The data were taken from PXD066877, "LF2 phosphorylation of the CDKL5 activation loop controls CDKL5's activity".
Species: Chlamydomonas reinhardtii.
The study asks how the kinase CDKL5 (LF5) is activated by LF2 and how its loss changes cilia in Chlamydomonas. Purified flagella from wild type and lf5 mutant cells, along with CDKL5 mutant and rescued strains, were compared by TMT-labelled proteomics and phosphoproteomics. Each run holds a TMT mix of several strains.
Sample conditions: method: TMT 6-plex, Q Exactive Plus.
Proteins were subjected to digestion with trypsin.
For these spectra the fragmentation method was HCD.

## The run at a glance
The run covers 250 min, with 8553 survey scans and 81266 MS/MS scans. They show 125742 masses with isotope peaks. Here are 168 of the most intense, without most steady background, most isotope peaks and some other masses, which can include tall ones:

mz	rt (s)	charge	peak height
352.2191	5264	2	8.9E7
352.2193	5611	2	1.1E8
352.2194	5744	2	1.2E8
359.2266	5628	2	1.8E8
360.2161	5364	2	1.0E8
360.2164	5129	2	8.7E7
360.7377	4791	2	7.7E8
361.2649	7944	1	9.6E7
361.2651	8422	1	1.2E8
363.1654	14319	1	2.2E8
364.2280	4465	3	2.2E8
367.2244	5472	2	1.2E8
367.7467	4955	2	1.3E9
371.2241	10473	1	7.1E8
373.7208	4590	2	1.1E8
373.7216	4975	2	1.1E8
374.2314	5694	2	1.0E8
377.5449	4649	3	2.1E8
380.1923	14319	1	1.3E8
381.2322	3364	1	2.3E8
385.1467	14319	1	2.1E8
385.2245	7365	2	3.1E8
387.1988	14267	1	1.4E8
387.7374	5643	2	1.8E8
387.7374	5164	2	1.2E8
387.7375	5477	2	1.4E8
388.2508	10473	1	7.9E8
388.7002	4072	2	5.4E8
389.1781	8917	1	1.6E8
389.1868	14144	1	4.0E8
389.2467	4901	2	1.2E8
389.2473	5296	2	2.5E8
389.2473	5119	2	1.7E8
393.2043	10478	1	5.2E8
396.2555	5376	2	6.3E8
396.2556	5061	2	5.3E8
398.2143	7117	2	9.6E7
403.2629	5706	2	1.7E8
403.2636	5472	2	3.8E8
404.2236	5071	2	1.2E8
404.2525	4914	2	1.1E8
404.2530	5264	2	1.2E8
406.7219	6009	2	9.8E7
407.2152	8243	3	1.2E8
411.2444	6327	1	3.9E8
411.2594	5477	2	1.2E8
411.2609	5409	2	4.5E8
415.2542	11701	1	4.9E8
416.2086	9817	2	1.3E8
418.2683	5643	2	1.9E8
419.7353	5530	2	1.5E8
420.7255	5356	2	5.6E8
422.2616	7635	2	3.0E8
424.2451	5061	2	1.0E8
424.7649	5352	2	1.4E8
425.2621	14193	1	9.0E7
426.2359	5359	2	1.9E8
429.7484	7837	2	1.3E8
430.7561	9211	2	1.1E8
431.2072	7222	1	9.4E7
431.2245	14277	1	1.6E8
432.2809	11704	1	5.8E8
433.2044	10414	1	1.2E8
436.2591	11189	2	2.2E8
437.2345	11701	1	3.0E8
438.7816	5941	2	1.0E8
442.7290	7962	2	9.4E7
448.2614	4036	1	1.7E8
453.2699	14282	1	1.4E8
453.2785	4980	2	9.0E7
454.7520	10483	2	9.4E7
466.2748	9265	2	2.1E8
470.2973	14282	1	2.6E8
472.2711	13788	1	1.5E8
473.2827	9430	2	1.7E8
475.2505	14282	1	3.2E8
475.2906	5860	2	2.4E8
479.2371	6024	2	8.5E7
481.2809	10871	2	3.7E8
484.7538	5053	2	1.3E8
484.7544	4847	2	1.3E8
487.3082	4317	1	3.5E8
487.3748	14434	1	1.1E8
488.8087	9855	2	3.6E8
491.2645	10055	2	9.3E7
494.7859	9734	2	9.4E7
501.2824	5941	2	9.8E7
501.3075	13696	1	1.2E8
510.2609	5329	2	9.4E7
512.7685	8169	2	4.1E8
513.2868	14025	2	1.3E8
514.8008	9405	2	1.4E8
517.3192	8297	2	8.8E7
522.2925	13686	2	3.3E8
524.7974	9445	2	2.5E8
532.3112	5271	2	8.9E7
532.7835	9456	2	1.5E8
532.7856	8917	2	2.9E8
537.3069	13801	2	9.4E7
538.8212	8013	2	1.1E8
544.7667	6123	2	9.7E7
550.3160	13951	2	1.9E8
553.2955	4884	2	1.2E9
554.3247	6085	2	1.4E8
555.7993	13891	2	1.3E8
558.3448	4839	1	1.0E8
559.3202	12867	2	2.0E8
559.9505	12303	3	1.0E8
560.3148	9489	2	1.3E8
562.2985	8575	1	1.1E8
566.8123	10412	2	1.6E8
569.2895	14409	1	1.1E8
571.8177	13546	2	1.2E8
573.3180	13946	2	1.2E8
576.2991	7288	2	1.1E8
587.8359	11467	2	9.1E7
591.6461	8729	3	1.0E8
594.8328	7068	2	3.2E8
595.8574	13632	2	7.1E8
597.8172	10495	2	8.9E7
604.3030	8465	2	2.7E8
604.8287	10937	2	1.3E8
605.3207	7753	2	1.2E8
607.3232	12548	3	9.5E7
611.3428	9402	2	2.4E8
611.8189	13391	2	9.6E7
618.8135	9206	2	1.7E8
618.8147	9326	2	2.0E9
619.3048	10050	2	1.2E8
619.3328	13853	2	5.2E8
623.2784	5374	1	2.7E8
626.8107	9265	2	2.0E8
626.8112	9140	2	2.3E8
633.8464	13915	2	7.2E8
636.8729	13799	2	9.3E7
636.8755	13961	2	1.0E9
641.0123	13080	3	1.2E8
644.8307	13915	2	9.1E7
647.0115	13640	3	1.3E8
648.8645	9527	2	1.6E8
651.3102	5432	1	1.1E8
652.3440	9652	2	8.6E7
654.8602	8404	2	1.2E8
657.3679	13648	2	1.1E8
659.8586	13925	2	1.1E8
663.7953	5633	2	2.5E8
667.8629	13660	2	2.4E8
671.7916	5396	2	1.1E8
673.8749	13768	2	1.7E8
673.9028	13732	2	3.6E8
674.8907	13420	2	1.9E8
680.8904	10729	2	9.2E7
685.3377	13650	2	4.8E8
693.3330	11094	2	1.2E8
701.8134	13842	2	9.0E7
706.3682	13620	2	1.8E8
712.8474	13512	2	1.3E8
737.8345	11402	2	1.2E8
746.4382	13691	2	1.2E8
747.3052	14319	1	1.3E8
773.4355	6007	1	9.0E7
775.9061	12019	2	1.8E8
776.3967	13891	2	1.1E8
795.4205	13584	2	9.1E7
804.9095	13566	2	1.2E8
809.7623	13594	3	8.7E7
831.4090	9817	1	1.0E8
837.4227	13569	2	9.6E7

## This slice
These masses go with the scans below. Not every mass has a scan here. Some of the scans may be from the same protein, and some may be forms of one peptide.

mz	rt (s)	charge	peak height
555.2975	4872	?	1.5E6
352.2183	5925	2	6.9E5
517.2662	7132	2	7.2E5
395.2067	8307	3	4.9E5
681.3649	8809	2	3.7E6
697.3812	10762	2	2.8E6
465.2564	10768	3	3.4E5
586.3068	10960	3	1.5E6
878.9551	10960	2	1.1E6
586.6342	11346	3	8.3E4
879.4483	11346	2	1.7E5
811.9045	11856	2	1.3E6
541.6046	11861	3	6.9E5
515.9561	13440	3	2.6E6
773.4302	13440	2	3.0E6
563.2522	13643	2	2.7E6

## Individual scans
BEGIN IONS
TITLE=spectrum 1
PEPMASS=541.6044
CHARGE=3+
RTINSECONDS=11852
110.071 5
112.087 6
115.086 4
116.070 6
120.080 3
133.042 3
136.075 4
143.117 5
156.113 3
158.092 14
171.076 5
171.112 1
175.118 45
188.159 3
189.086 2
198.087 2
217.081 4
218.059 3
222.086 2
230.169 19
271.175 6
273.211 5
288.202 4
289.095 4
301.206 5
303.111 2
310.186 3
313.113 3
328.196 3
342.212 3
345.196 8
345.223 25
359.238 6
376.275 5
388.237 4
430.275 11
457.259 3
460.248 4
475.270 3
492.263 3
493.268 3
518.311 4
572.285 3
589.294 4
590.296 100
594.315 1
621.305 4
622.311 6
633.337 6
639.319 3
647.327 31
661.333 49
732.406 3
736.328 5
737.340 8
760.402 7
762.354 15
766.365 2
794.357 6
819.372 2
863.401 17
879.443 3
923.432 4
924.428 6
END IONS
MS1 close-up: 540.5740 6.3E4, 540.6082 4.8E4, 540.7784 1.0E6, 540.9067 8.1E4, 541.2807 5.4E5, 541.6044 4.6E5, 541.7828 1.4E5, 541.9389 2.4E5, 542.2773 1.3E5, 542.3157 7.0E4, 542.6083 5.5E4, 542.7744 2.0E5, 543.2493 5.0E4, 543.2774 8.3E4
Putative IDs:
* (tmt)-ASSDAVTDGC(cam)AALR	good
* (tmt)-ASSDAVTDC(cam)GAALR	speculative
The order of two neighbouring residues is in doubt.
Assigned peaks for the leading candidate: {"b4": 590.30, "b5": 661.33, "y1": 175.12, "y6": 647.33, "cleaved tag": 230.17, "y8": 863.40, "y7": 762.35, "y1-NH3": 158.09, "y4": 430.28, "b6": 760.40, "y3": 359.24, "y2-NH3": 271.18, "immonium R-NH3": 112.09, "a5": 633.34, "internal AV-CO": 143.12, "a1": 273.21, "b1": 301.21, "y2": 288.20, "internal GC(cam)A": 289.10, "internal TD": 217.08, "b2": 388.24, "b3": 475.27, "b3-H2O": 457.26, "internal GC(cam)": 218.06, "a6": 732.41, "y3-NH3": 342.21, "b4-H2O": 572.29, "immonium C(cam)": 133.04, "internal TD-CO": 189.09, "internal C(cam)AA": 303.11, "internal AV": 171.11}

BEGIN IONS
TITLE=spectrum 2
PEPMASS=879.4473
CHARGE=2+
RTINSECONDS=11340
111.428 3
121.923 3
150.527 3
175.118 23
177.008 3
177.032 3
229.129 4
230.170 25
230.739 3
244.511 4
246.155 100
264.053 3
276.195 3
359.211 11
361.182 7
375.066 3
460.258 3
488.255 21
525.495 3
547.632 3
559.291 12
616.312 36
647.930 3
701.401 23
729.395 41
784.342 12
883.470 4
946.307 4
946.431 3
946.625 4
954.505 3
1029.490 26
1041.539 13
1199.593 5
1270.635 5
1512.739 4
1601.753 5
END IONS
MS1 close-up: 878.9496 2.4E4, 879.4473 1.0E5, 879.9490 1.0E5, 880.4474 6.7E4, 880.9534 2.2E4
Putative IDs:
* (tmt)-EEAGLPGASPSATN(deam)AR	firm
Assigned peaks: {"y2": 246.16, "b5": 729.40, "b4": 616.31, "y11": 1029.49, "cleaved tag": 230.17, "a5": 701.40, "y1": 175.12, "b2": 488.26, "b9": 1041.54, "b3": 559.29, "b1": 359.21, "y3": 361.18, "y13": 1199.59, "y14": 1270.64, "b14": 1512.74, "b7": 883.47, "y2-NH3": 229.13, "b8": 954.51, "a2": 460.26}

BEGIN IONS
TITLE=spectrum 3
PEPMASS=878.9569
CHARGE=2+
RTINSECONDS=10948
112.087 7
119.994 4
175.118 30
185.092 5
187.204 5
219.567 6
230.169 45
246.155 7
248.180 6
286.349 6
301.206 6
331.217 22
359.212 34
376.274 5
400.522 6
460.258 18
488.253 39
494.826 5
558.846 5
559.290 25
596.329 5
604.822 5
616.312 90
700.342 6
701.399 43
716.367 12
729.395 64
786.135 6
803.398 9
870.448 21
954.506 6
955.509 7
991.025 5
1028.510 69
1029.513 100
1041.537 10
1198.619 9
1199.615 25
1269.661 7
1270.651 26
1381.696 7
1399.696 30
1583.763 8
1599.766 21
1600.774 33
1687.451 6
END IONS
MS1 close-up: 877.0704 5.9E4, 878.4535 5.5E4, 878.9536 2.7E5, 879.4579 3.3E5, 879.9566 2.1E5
Compared with scan 2, this peptide measures about 0.98 Da lighter. Recurring here: scan 2's b2, b3, b4, b5, b8, b9, y1 and y2. Moved by the same mass: that scan's y11 to 1028.51, y13 to 1198.62, y14 to 1269.66.
Putative IDs:
* (tmt)-EEAGLPGASPSATNAR	firm
Assigned peaks: {"b4": 616.31, "y11": 1028.51, "b5": 729.40, "cleaved tag": 230.17, "a5": 701.40, "b2": 488.25, "b1": 359.21, "y1": 175.12, "b3": 559.29, "a1": 331.22, "a2": 460.26, "y7": 716.37, "b9": 1041.54, "y13": 1198.62, "y8": 803.40, "y14": 1269.66, "y2": 246.16, "b8 isotope": 955.51, "immonium R-NH3": 112.09, "b8": 954.51, "internal SP": 185.09}

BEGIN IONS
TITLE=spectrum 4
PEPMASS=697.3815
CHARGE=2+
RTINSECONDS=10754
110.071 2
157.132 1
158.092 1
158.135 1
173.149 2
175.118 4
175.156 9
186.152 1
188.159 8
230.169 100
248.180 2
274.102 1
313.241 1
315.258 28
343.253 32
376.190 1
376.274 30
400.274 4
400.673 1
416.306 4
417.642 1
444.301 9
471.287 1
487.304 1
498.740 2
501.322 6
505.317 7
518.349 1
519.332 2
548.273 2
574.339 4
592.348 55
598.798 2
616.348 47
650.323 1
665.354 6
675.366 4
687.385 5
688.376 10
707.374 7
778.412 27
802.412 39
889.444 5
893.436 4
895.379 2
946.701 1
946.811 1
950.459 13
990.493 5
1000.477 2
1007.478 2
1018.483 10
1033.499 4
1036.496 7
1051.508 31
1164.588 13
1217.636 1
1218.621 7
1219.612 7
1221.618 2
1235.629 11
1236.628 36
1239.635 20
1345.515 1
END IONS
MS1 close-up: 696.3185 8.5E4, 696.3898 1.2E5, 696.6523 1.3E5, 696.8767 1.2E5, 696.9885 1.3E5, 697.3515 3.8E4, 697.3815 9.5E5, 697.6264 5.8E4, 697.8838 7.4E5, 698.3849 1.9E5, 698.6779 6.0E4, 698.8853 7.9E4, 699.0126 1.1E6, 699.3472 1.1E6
Putative IDs:
* (tmt)-LTGDADSEK(tmt)	firm
Assigned peaks: {"cleaved tag": 230.17, "y3": 592.35, "b4": 616.35, "b6": 802.41, "b1": 343.25, "y8": 1051.51, "y1": 376.27, "a1": 315.26, "y5": 778.41, "y7": 950.46, "precursor-H2O++": 688.38, "b8": 1018.48, "b2": 444.30, "y2": 505.32, "y4": 707.37, "b3": 501.32, "a8": 990.49, "b5": 687.39, "b7": 889.44, "y6": 893.44, "y3-H2O": 574.34, "y8-H2O": 1033.50, "a2": 416.31, "b8-H2O": 1000.48, "y2-H2O": 487.30, "internal TGD": 274.10}

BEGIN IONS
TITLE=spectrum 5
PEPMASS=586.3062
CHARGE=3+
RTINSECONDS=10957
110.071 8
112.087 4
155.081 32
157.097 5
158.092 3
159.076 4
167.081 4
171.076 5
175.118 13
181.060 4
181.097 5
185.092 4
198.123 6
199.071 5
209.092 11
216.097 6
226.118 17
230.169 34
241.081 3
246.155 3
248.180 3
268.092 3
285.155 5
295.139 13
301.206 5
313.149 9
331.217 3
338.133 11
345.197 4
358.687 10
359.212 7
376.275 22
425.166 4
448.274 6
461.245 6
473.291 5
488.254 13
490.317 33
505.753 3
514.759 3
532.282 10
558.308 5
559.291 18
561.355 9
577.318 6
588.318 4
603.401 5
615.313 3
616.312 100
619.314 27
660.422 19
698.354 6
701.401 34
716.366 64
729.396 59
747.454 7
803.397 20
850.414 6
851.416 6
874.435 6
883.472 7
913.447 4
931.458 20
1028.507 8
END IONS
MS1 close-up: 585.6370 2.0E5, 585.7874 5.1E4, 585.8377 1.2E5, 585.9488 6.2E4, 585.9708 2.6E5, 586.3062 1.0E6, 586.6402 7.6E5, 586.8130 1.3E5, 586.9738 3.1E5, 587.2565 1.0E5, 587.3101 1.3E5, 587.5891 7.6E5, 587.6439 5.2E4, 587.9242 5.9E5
The same neutral mass as scan 3, in a different charge state and at about the same time. Shared peaks include scan 3's b3, b4, b5, y1, y2, y7, y8 and y11.
Putative IDs:
* (tmt)-EEAGLPGASPSATNAR	firm
Assigned peaks: {"b4": 616.31, "y7": 716.37, "b5": 729.40, "a5": 701.40, "cleaved tag": 230.17, "internal PG": 155.08, "y6": 619.31, "y10": 931.46, "y8": 803.40, "b3": 559.29, "internal PGA": 226.12, "b2": 488.25, "y1": 175.12, "y5": 532.28, "y7++": 358.69, "internal PGAS": 313.15, "y11": 1028.51, "b7": 883.47, "b1": 359.21, "y9": 874.44, "internal TN": 216.10, "y7-H2O": 698.35, "y4": 461.25, "internal SP-CO": 157.10, "immonium R-NH3": 112.09, "internal AS": 159.08, "internal SP": 185.09, "y10-H2O": 913.45, "a4": 588.32, "internal SP-H2O": 167.08, "y2": 246.16, "a1": 331.22, "y1-NH3": 158.09, "y11++": 514.76, "y11-H2O++": 505.75}

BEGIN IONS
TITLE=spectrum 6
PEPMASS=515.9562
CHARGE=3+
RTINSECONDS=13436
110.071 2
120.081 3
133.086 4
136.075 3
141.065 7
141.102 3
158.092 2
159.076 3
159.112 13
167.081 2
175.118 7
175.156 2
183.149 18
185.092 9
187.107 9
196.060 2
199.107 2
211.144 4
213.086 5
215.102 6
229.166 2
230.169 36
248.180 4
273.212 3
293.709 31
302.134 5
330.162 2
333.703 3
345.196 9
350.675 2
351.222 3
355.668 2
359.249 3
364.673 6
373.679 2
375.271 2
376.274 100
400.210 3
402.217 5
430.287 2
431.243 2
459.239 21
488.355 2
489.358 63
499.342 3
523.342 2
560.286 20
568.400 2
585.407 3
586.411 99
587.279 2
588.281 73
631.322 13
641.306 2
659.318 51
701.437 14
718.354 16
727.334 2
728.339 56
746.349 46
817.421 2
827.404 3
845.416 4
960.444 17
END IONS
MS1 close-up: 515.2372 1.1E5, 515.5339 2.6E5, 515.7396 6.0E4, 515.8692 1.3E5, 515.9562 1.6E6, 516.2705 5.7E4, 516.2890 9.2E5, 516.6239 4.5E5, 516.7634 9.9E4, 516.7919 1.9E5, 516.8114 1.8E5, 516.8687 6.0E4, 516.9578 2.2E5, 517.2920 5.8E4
Putative IDs:
* (tmt)-DGGEASVDPLK(tmt)	firm
Assigned peaks: {"y1": 376.27, "y3": 586.41, "b4": 588.28, "y2": 489.36, "b6-H2O": 728.34, "b5": 659.32, "b6": 746.35, "cleaved tag": 230.17, "y3++": 293.71, "b3": 459.24, "a4": 560.29, "internal PL-CO": 183.15, "b8": 960.44, "a6": 718.35, "y4": 701.44, "a5": 631.32, "internal SV-CO": 159.11, "internal DP-CO": 185.09, "internal SV": 187.11, "b1": 345.20, "internal AS-H2O": 141.07, "internal VD": 215.10, "internal DP": 213.09, "internal SVD": 302.13, "b2": 402.22, "internal PL": 211.14, "b7": 845.42, "internal AS": 159.08, "b7-H2O": 827.40, "y4++": 351.22, "y1-NH3": 359.25, "a7": 817.42, "y3-H2O": 568.40, "b5-H2O": 641.31, "a3": 431.24}

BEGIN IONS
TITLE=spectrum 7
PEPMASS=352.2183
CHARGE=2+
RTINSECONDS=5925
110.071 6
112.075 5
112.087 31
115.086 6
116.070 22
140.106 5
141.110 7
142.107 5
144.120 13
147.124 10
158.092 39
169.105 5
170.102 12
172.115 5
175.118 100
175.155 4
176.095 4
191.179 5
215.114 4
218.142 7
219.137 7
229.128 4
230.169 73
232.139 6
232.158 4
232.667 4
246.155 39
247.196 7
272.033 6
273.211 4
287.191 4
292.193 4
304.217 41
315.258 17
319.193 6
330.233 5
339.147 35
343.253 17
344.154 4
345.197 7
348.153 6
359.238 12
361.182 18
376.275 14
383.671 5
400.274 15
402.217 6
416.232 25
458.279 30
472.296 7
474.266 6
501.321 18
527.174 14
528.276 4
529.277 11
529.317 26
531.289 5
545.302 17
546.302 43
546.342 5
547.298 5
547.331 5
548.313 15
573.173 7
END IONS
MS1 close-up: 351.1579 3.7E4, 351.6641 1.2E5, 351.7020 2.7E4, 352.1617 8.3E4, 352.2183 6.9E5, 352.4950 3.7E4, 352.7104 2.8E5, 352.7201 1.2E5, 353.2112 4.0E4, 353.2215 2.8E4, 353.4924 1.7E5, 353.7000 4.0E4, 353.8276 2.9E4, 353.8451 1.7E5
Putative IDs: not identified

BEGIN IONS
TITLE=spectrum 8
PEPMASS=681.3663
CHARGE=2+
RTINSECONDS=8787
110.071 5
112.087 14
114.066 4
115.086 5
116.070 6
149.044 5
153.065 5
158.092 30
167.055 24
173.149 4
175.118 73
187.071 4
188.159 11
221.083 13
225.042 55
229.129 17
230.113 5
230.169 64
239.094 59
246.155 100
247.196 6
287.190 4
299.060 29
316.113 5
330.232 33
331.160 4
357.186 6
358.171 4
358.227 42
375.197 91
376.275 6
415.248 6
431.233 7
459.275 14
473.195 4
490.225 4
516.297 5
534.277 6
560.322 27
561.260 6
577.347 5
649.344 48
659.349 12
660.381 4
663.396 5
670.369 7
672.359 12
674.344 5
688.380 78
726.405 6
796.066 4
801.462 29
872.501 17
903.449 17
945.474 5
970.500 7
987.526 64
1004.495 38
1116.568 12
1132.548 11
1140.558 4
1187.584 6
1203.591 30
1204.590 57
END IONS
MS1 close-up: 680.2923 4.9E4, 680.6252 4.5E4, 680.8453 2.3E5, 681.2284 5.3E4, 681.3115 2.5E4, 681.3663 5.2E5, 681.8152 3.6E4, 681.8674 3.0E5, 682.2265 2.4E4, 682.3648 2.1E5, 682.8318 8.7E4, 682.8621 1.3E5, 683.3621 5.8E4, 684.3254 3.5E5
Putative IDs:
* (tmt)-QTTQIADEAR	firm
Assigned peaks: {"y2": 246.16, "y3": 375.20, "b4": 688.38, "y1": 175.12, "cleaved tag": 230.17, "b7": 987.53, "b1": 358.23, "y9": 1004.50, "a1": 330.23, "y1-NH3": 158.09, "b5": 801.46, "b3": 560.32, "b6": 872.50, "y2-NH3": 229.13, "y8": 903.45, "b2": 459.28, "immonium R-NH3": 112.09, "b8": 1116.57, "precursor-H2O++": 672.36, "b7-NH3": 970.50, "b4-H2O": 670.37, "y5": 561.26, "y3-H2O": 357.19, "internal ADE": 316.11, "internal TQ": 230.11, "y6": 674.34, "a4": 660.38, "internal AD": 187.07, "internal TTQ": 331.16, "y4-NH3": 473.20, "y4": 490.23, "y3-NH3": 358.17}

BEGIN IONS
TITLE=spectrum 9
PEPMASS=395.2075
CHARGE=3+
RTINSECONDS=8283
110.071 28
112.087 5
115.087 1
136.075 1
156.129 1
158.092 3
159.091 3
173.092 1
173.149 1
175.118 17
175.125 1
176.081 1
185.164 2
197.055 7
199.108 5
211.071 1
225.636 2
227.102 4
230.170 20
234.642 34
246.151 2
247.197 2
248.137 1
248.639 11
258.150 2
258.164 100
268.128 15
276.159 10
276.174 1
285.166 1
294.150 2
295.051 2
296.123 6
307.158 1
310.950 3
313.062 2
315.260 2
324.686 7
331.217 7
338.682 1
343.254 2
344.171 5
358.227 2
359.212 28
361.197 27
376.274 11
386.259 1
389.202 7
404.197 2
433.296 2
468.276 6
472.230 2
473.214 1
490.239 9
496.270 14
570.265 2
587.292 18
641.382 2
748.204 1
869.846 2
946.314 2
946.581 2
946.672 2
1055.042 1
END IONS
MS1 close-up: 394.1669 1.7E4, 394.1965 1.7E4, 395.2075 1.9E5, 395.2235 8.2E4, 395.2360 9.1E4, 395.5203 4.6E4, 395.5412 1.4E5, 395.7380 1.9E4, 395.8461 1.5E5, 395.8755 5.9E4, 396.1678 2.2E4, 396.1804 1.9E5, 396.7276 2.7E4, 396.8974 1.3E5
Putative IDs:
* (tmt)-EHTPEWR	firm
Assigned peaks: {"immonium H": 110.07, "b1": 359.21, "y2": 361.20, "cleaved tag": 230.17, "y4": 587.29, "y1": 175.12, "b2": 496.27, "b2++": 248.64, "y3": 490.24, "precursor-H2O+++": 389.20, "a1": 331.22, "a2": 468.28, "immonium R-NH3": 112.09, "y2-NH3": 344.17, "internal TP": 199.11, "internal PE": 227.10, "y1-NH3": 158.09, "immonium W": 159.09, "y6-H2O++": 404.20, "y3-H2O": 472.23, "y4++": 294.15, "y4-NH3": 570.27, "y3-NH3": 473.21, "b4-H2O++": 338.68}

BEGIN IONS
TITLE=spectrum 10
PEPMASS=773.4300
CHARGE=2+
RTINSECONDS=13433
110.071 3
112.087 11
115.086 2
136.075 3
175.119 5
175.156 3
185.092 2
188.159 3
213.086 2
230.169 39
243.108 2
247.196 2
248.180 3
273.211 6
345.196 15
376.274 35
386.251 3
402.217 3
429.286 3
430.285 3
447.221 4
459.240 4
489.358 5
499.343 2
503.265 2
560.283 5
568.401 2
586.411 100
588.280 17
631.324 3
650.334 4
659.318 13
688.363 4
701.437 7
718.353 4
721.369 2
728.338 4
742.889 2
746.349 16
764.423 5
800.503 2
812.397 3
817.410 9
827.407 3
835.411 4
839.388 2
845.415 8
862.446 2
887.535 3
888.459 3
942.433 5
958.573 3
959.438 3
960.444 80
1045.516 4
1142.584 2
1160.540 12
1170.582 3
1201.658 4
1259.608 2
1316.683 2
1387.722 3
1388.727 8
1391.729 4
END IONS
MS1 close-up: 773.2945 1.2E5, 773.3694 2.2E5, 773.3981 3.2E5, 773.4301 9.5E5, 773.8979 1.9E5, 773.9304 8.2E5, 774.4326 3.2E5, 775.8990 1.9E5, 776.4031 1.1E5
Same neutral mass as scan 6, at another charge and at about the same time. The peaks in common include scan 6's b5, b6, b7, b8, y1, y2, y3 and y4.
Putative IDs:
* (tmt)-DGGEASVDPLK(tmt)	firm
Assigned peaks: {"y3": 586.41, "b8": 960.44, "cleaved tag": 230.17, "y1": 376.27, "b4": 588.28, "b6": 746.35, "b1": 345.20, "b5": 659.32, "b7": 845.42, "y4": 701.44, "b8-H2O": 942.43, "a4": 560.28, "precursor-H2O++": 764.42, "y2": 489.36, "a6": 718.35, "b6-H2O": 728.34, "y10": 1201.66, "b3": 459.24, "b2": 402.22, "y7": 958.57, "b10": 1170.58, "y6": 887.54, "a5": 631.32, "b7-H2O": 827.41, "internal DP-CO": 185.09, "y5": 800.50, "a10": 1142.58, "y3-H2O": 568.40, "internal DP": 213.09}

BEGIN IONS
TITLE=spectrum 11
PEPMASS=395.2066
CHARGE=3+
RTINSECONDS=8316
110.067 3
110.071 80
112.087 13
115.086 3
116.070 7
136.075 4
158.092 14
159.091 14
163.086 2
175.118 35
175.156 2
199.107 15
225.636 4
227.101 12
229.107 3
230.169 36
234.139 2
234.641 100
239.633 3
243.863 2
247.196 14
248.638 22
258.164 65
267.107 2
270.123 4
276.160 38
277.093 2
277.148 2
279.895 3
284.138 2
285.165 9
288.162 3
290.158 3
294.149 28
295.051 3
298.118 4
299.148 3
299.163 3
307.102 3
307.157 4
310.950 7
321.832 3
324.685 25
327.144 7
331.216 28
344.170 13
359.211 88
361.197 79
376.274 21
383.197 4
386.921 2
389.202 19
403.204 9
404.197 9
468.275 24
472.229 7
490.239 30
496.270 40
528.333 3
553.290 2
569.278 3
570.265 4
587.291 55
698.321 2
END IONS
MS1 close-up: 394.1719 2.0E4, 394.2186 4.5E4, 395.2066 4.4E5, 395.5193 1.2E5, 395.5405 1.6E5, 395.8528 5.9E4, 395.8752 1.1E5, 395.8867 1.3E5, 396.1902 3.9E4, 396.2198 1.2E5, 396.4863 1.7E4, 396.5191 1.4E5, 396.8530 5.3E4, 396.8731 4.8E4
Same precursor as scan 9. The peaks in common include scan 9's b1, b2, b2++, y1, y2, y3, y4 and y4++.
Putative IDs:
* (tmt)-EHTPEWR	firm
Assigned peaks: {"b1": 359.21, "immonium H": 110.07, "y2": 361.20, "y4": 587.29, "b2": 496.27, "cleaved tag": 230.17, "y1": 175.12, "y3": 490.24, "a1": 331.22, "y4++": 294.15, "a2": 468.28, "b2++": 248.64, "precursor-H2O+++": 389.20, "internal TP": 199.11, "y1-NH3": 158.09, "immonium W": 159.09, "y2-NH3": 344.17, "immonium R-NH3": 112.09, "internal PE": 227.10, "b5-H2O++": 403.20, "y6-H2O++": 404.20, "y3-H2O": 472.23, "y4-NH3": 570.27, "b3++": 299.16, "b3-H2O++": 290.16, "y4-H2O": 569.28, "b2-H2O++": 239.63}

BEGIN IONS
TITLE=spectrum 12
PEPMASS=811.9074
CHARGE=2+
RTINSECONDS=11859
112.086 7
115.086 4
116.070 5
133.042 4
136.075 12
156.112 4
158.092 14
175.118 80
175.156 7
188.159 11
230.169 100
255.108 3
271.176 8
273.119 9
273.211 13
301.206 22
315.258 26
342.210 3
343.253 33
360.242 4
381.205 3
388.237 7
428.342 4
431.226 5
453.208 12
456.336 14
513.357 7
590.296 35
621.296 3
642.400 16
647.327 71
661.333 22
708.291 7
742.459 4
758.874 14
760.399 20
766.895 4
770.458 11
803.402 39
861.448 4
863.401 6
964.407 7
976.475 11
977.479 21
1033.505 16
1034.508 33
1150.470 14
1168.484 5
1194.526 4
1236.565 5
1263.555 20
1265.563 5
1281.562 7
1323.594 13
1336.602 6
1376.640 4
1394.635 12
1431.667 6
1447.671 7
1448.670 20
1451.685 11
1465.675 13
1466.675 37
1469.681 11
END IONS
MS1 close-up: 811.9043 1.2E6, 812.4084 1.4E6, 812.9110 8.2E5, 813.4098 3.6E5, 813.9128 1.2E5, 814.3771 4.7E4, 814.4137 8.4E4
Same neutral mass as scan 1, at another charge and at about the same time. Recurring here: scan 1's b1, b2, b4, b5, b6, y1, y6 and y8.
Putative IDs:
* (tmt)-ASSDAVTDGC(cam)AALR	firm
Assigned peaks: {"cleaved tag": 230.17, "y1": 175.12, "y6": 647.33, "b4": 590.30, "b1": 301.21, "b5": 661.33, "b13": 1448.67, "b6": 760.40, "b9": 1033.51, "y1-NH3": 158.09, "a1": 273.21, "b8": 976.48, "y2-NH3": 271.18, "b2": 388.24, "immonium R-NH3": 112.09, "y8": 863.40, "a2": 360.24, "immonium C(cam)": 133.04, "b7": 861.45, "y3-NH3": 342.21}

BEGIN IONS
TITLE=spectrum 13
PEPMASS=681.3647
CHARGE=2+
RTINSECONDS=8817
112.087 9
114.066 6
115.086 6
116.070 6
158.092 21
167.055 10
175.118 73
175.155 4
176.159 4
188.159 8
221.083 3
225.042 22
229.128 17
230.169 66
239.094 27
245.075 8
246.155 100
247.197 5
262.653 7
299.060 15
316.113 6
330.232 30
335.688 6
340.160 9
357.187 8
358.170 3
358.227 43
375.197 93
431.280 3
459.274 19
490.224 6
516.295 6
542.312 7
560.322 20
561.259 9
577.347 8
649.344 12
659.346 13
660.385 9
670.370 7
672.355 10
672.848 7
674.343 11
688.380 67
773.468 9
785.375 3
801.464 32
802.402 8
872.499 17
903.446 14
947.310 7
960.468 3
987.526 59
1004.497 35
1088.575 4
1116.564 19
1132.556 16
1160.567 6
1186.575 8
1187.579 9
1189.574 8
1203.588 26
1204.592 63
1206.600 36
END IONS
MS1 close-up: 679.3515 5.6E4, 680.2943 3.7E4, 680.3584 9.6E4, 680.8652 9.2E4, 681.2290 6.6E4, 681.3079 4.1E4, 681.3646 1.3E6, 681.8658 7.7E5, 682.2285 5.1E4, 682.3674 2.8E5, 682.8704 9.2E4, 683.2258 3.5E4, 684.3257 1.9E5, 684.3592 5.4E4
Same precursor as scan 8. Recurring here: scan 8's y1, y2, y3, y4, y5, y6, y8 and y9.
Putative IDs:
* (tmt)-QTTQIADEAR	firm
Assigned peaks: {"y2": 246.16, "y3": 375.20, "y1": 175.12, "b4": 688.38, "cleaved tag": 230.17, "b7": 987.53, "b1": 358.23, "y9": 1004.50, "b5": 801.46, "a1": 330.23, "y1-NH3": 158.09, "b3": 560.32, "b8": 1116.56, "b2": 459.27, "b6": 872.50, "y2-NH3": 229.13, "y8": 903.45, "y6": 674.34, "precursor-H2O++": 672.36, "y5": 561.26, "a4": 660.39, "immonium R-NH3": 112.09, "a5": 773.47, "y7": 802.40, "y3-H2O": 357.19, "internal DE": 245.08, "precursor-NH3++": 672.85, "b4-H2O": 670.37, "b3-H2O": 542.31, "y4": 490.22, "internal ADE": 316.11, "a8": 1088.58, "y7-NH3": 785.38, "a2": 431.28, "y3-NH3": 358.17}

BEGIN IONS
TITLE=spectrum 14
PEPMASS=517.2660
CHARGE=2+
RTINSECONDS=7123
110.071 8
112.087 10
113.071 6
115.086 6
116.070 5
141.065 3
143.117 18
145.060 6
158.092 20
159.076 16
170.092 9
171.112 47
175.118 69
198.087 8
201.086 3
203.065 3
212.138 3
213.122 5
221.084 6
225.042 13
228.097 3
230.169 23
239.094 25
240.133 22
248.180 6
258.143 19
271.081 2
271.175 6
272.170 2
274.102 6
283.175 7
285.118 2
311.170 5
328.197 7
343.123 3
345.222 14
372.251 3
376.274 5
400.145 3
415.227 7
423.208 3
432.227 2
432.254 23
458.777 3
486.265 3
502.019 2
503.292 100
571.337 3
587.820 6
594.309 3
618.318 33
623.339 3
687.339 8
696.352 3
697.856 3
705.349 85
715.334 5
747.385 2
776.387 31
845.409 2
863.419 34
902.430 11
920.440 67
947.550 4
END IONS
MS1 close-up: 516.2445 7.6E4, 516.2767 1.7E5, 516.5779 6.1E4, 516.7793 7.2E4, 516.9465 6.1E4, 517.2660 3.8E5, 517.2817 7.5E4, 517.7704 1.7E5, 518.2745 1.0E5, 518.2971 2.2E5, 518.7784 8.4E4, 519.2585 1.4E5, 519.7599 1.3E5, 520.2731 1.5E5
Putative IDs:
* LGSASDASGLR	firm
Assigned peaks: {"y5": 503.29, "y7": 705.35, "y1": 175.12, "y10": 920.44, "b2": 171.11, "y9": 863.42, "y6": 618.32, "y8": 776.39, "y4": 432.25, "b3-H2O": 240.13, "y1-NH3": 158.09, "b3": 258.14, "a2": 143.12, "internal SA": 159.08, "y3": 345.22, "y10-H2O": 902.43, "immonium R-NH3": 112.09, "y7-H2O": 687.34, "y4-NH3": 415.23, "y3-NH3": 328.20, "internal GS": 145.06, "internal ASD": 274.10, "y2-NH3": 271.18, "b4-H2O": 311.17, "internal SD": 203.07, "y9-H2O++": 423.21, "y5-NH3": 486.27, "internal SA-H2O": 141.07, "y9-H2O": 845.41}

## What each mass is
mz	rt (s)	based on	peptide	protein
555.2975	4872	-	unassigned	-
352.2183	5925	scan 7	unassigned	-
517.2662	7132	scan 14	LGSASDASGLR	Fibrocystin-L (A0A2K3DKH4)
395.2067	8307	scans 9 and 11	(tmt)-EHTPEWR	Flagellar associated protein (A0A2K3DQN7)
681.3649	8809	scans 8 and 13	(tmt)-QTTQIADEAR	Flagellar associated protein (A0A2K3DQN7)
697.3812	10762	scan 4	(tmt)-LTGDADSEK(tmt)	Fibrocystin-L (A0A2K3DKH4)
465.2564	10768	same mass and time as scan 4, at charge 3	(tmt)-LTGDADSEK(tmt)	Fibrocystin-L (A0A2K3DKH4)
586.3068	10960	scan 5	(tmt)-EEAGLPGASPSATNAR	Fibrocystin-L (A0A2K3DKH4)
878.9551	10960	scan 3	(tmt)-EEAGLPGASPSATNAR	Fibrocystin-L (A0A2K3DKH4)
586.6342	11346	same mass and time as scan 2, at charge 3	(tmt)-EEAGLPGASPSATN(deam)AR	Fibrocystin-L (A0A2K3DKH4)
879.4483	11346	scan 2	(tmt)-EEAGLPGASPSATN(deam)AR	Fibrocystin-L (A0A2K3DKH4)
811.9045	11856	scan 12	(tmt)-ASSDAVTDGC(cam)AALR	Fibrocystin-L (A0A2K3DKH4)
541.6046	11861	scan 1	(tmt)-ASSDAVTDGC(cam)AALR	Fibrocystin-L (A0A2K3DKH4)
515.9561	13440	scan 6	(tmt)-DGGEASVDPLK(tmt)	Fibrocystin-L (A0A2K3DKH4)
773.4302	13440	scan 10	(tmt)-DGGEASVDPLK(tmt)	Fibrocystin-L (A0A2K3DKH4)
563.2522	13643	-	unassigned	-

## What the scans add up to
- Scans 1, 2, 3, 4, 5, 6, 10, 12 and 14: 5 peptides of Fibrocystin-L (CHLRE_07g340450v5, A0A2K3DKH4). These scans cover residues 825-835, 1433-1443, 2530-2538, 3618-3631 and 4423-4438 of its 4952 residues.
- Scans 8, 9, 11 and 13: 2 peptides of Flagellar associated protein (CHLRE_06g297200v5, A0A2K3DQN7). These scans cover residues 114-120 and 257-266 of its 446 residues.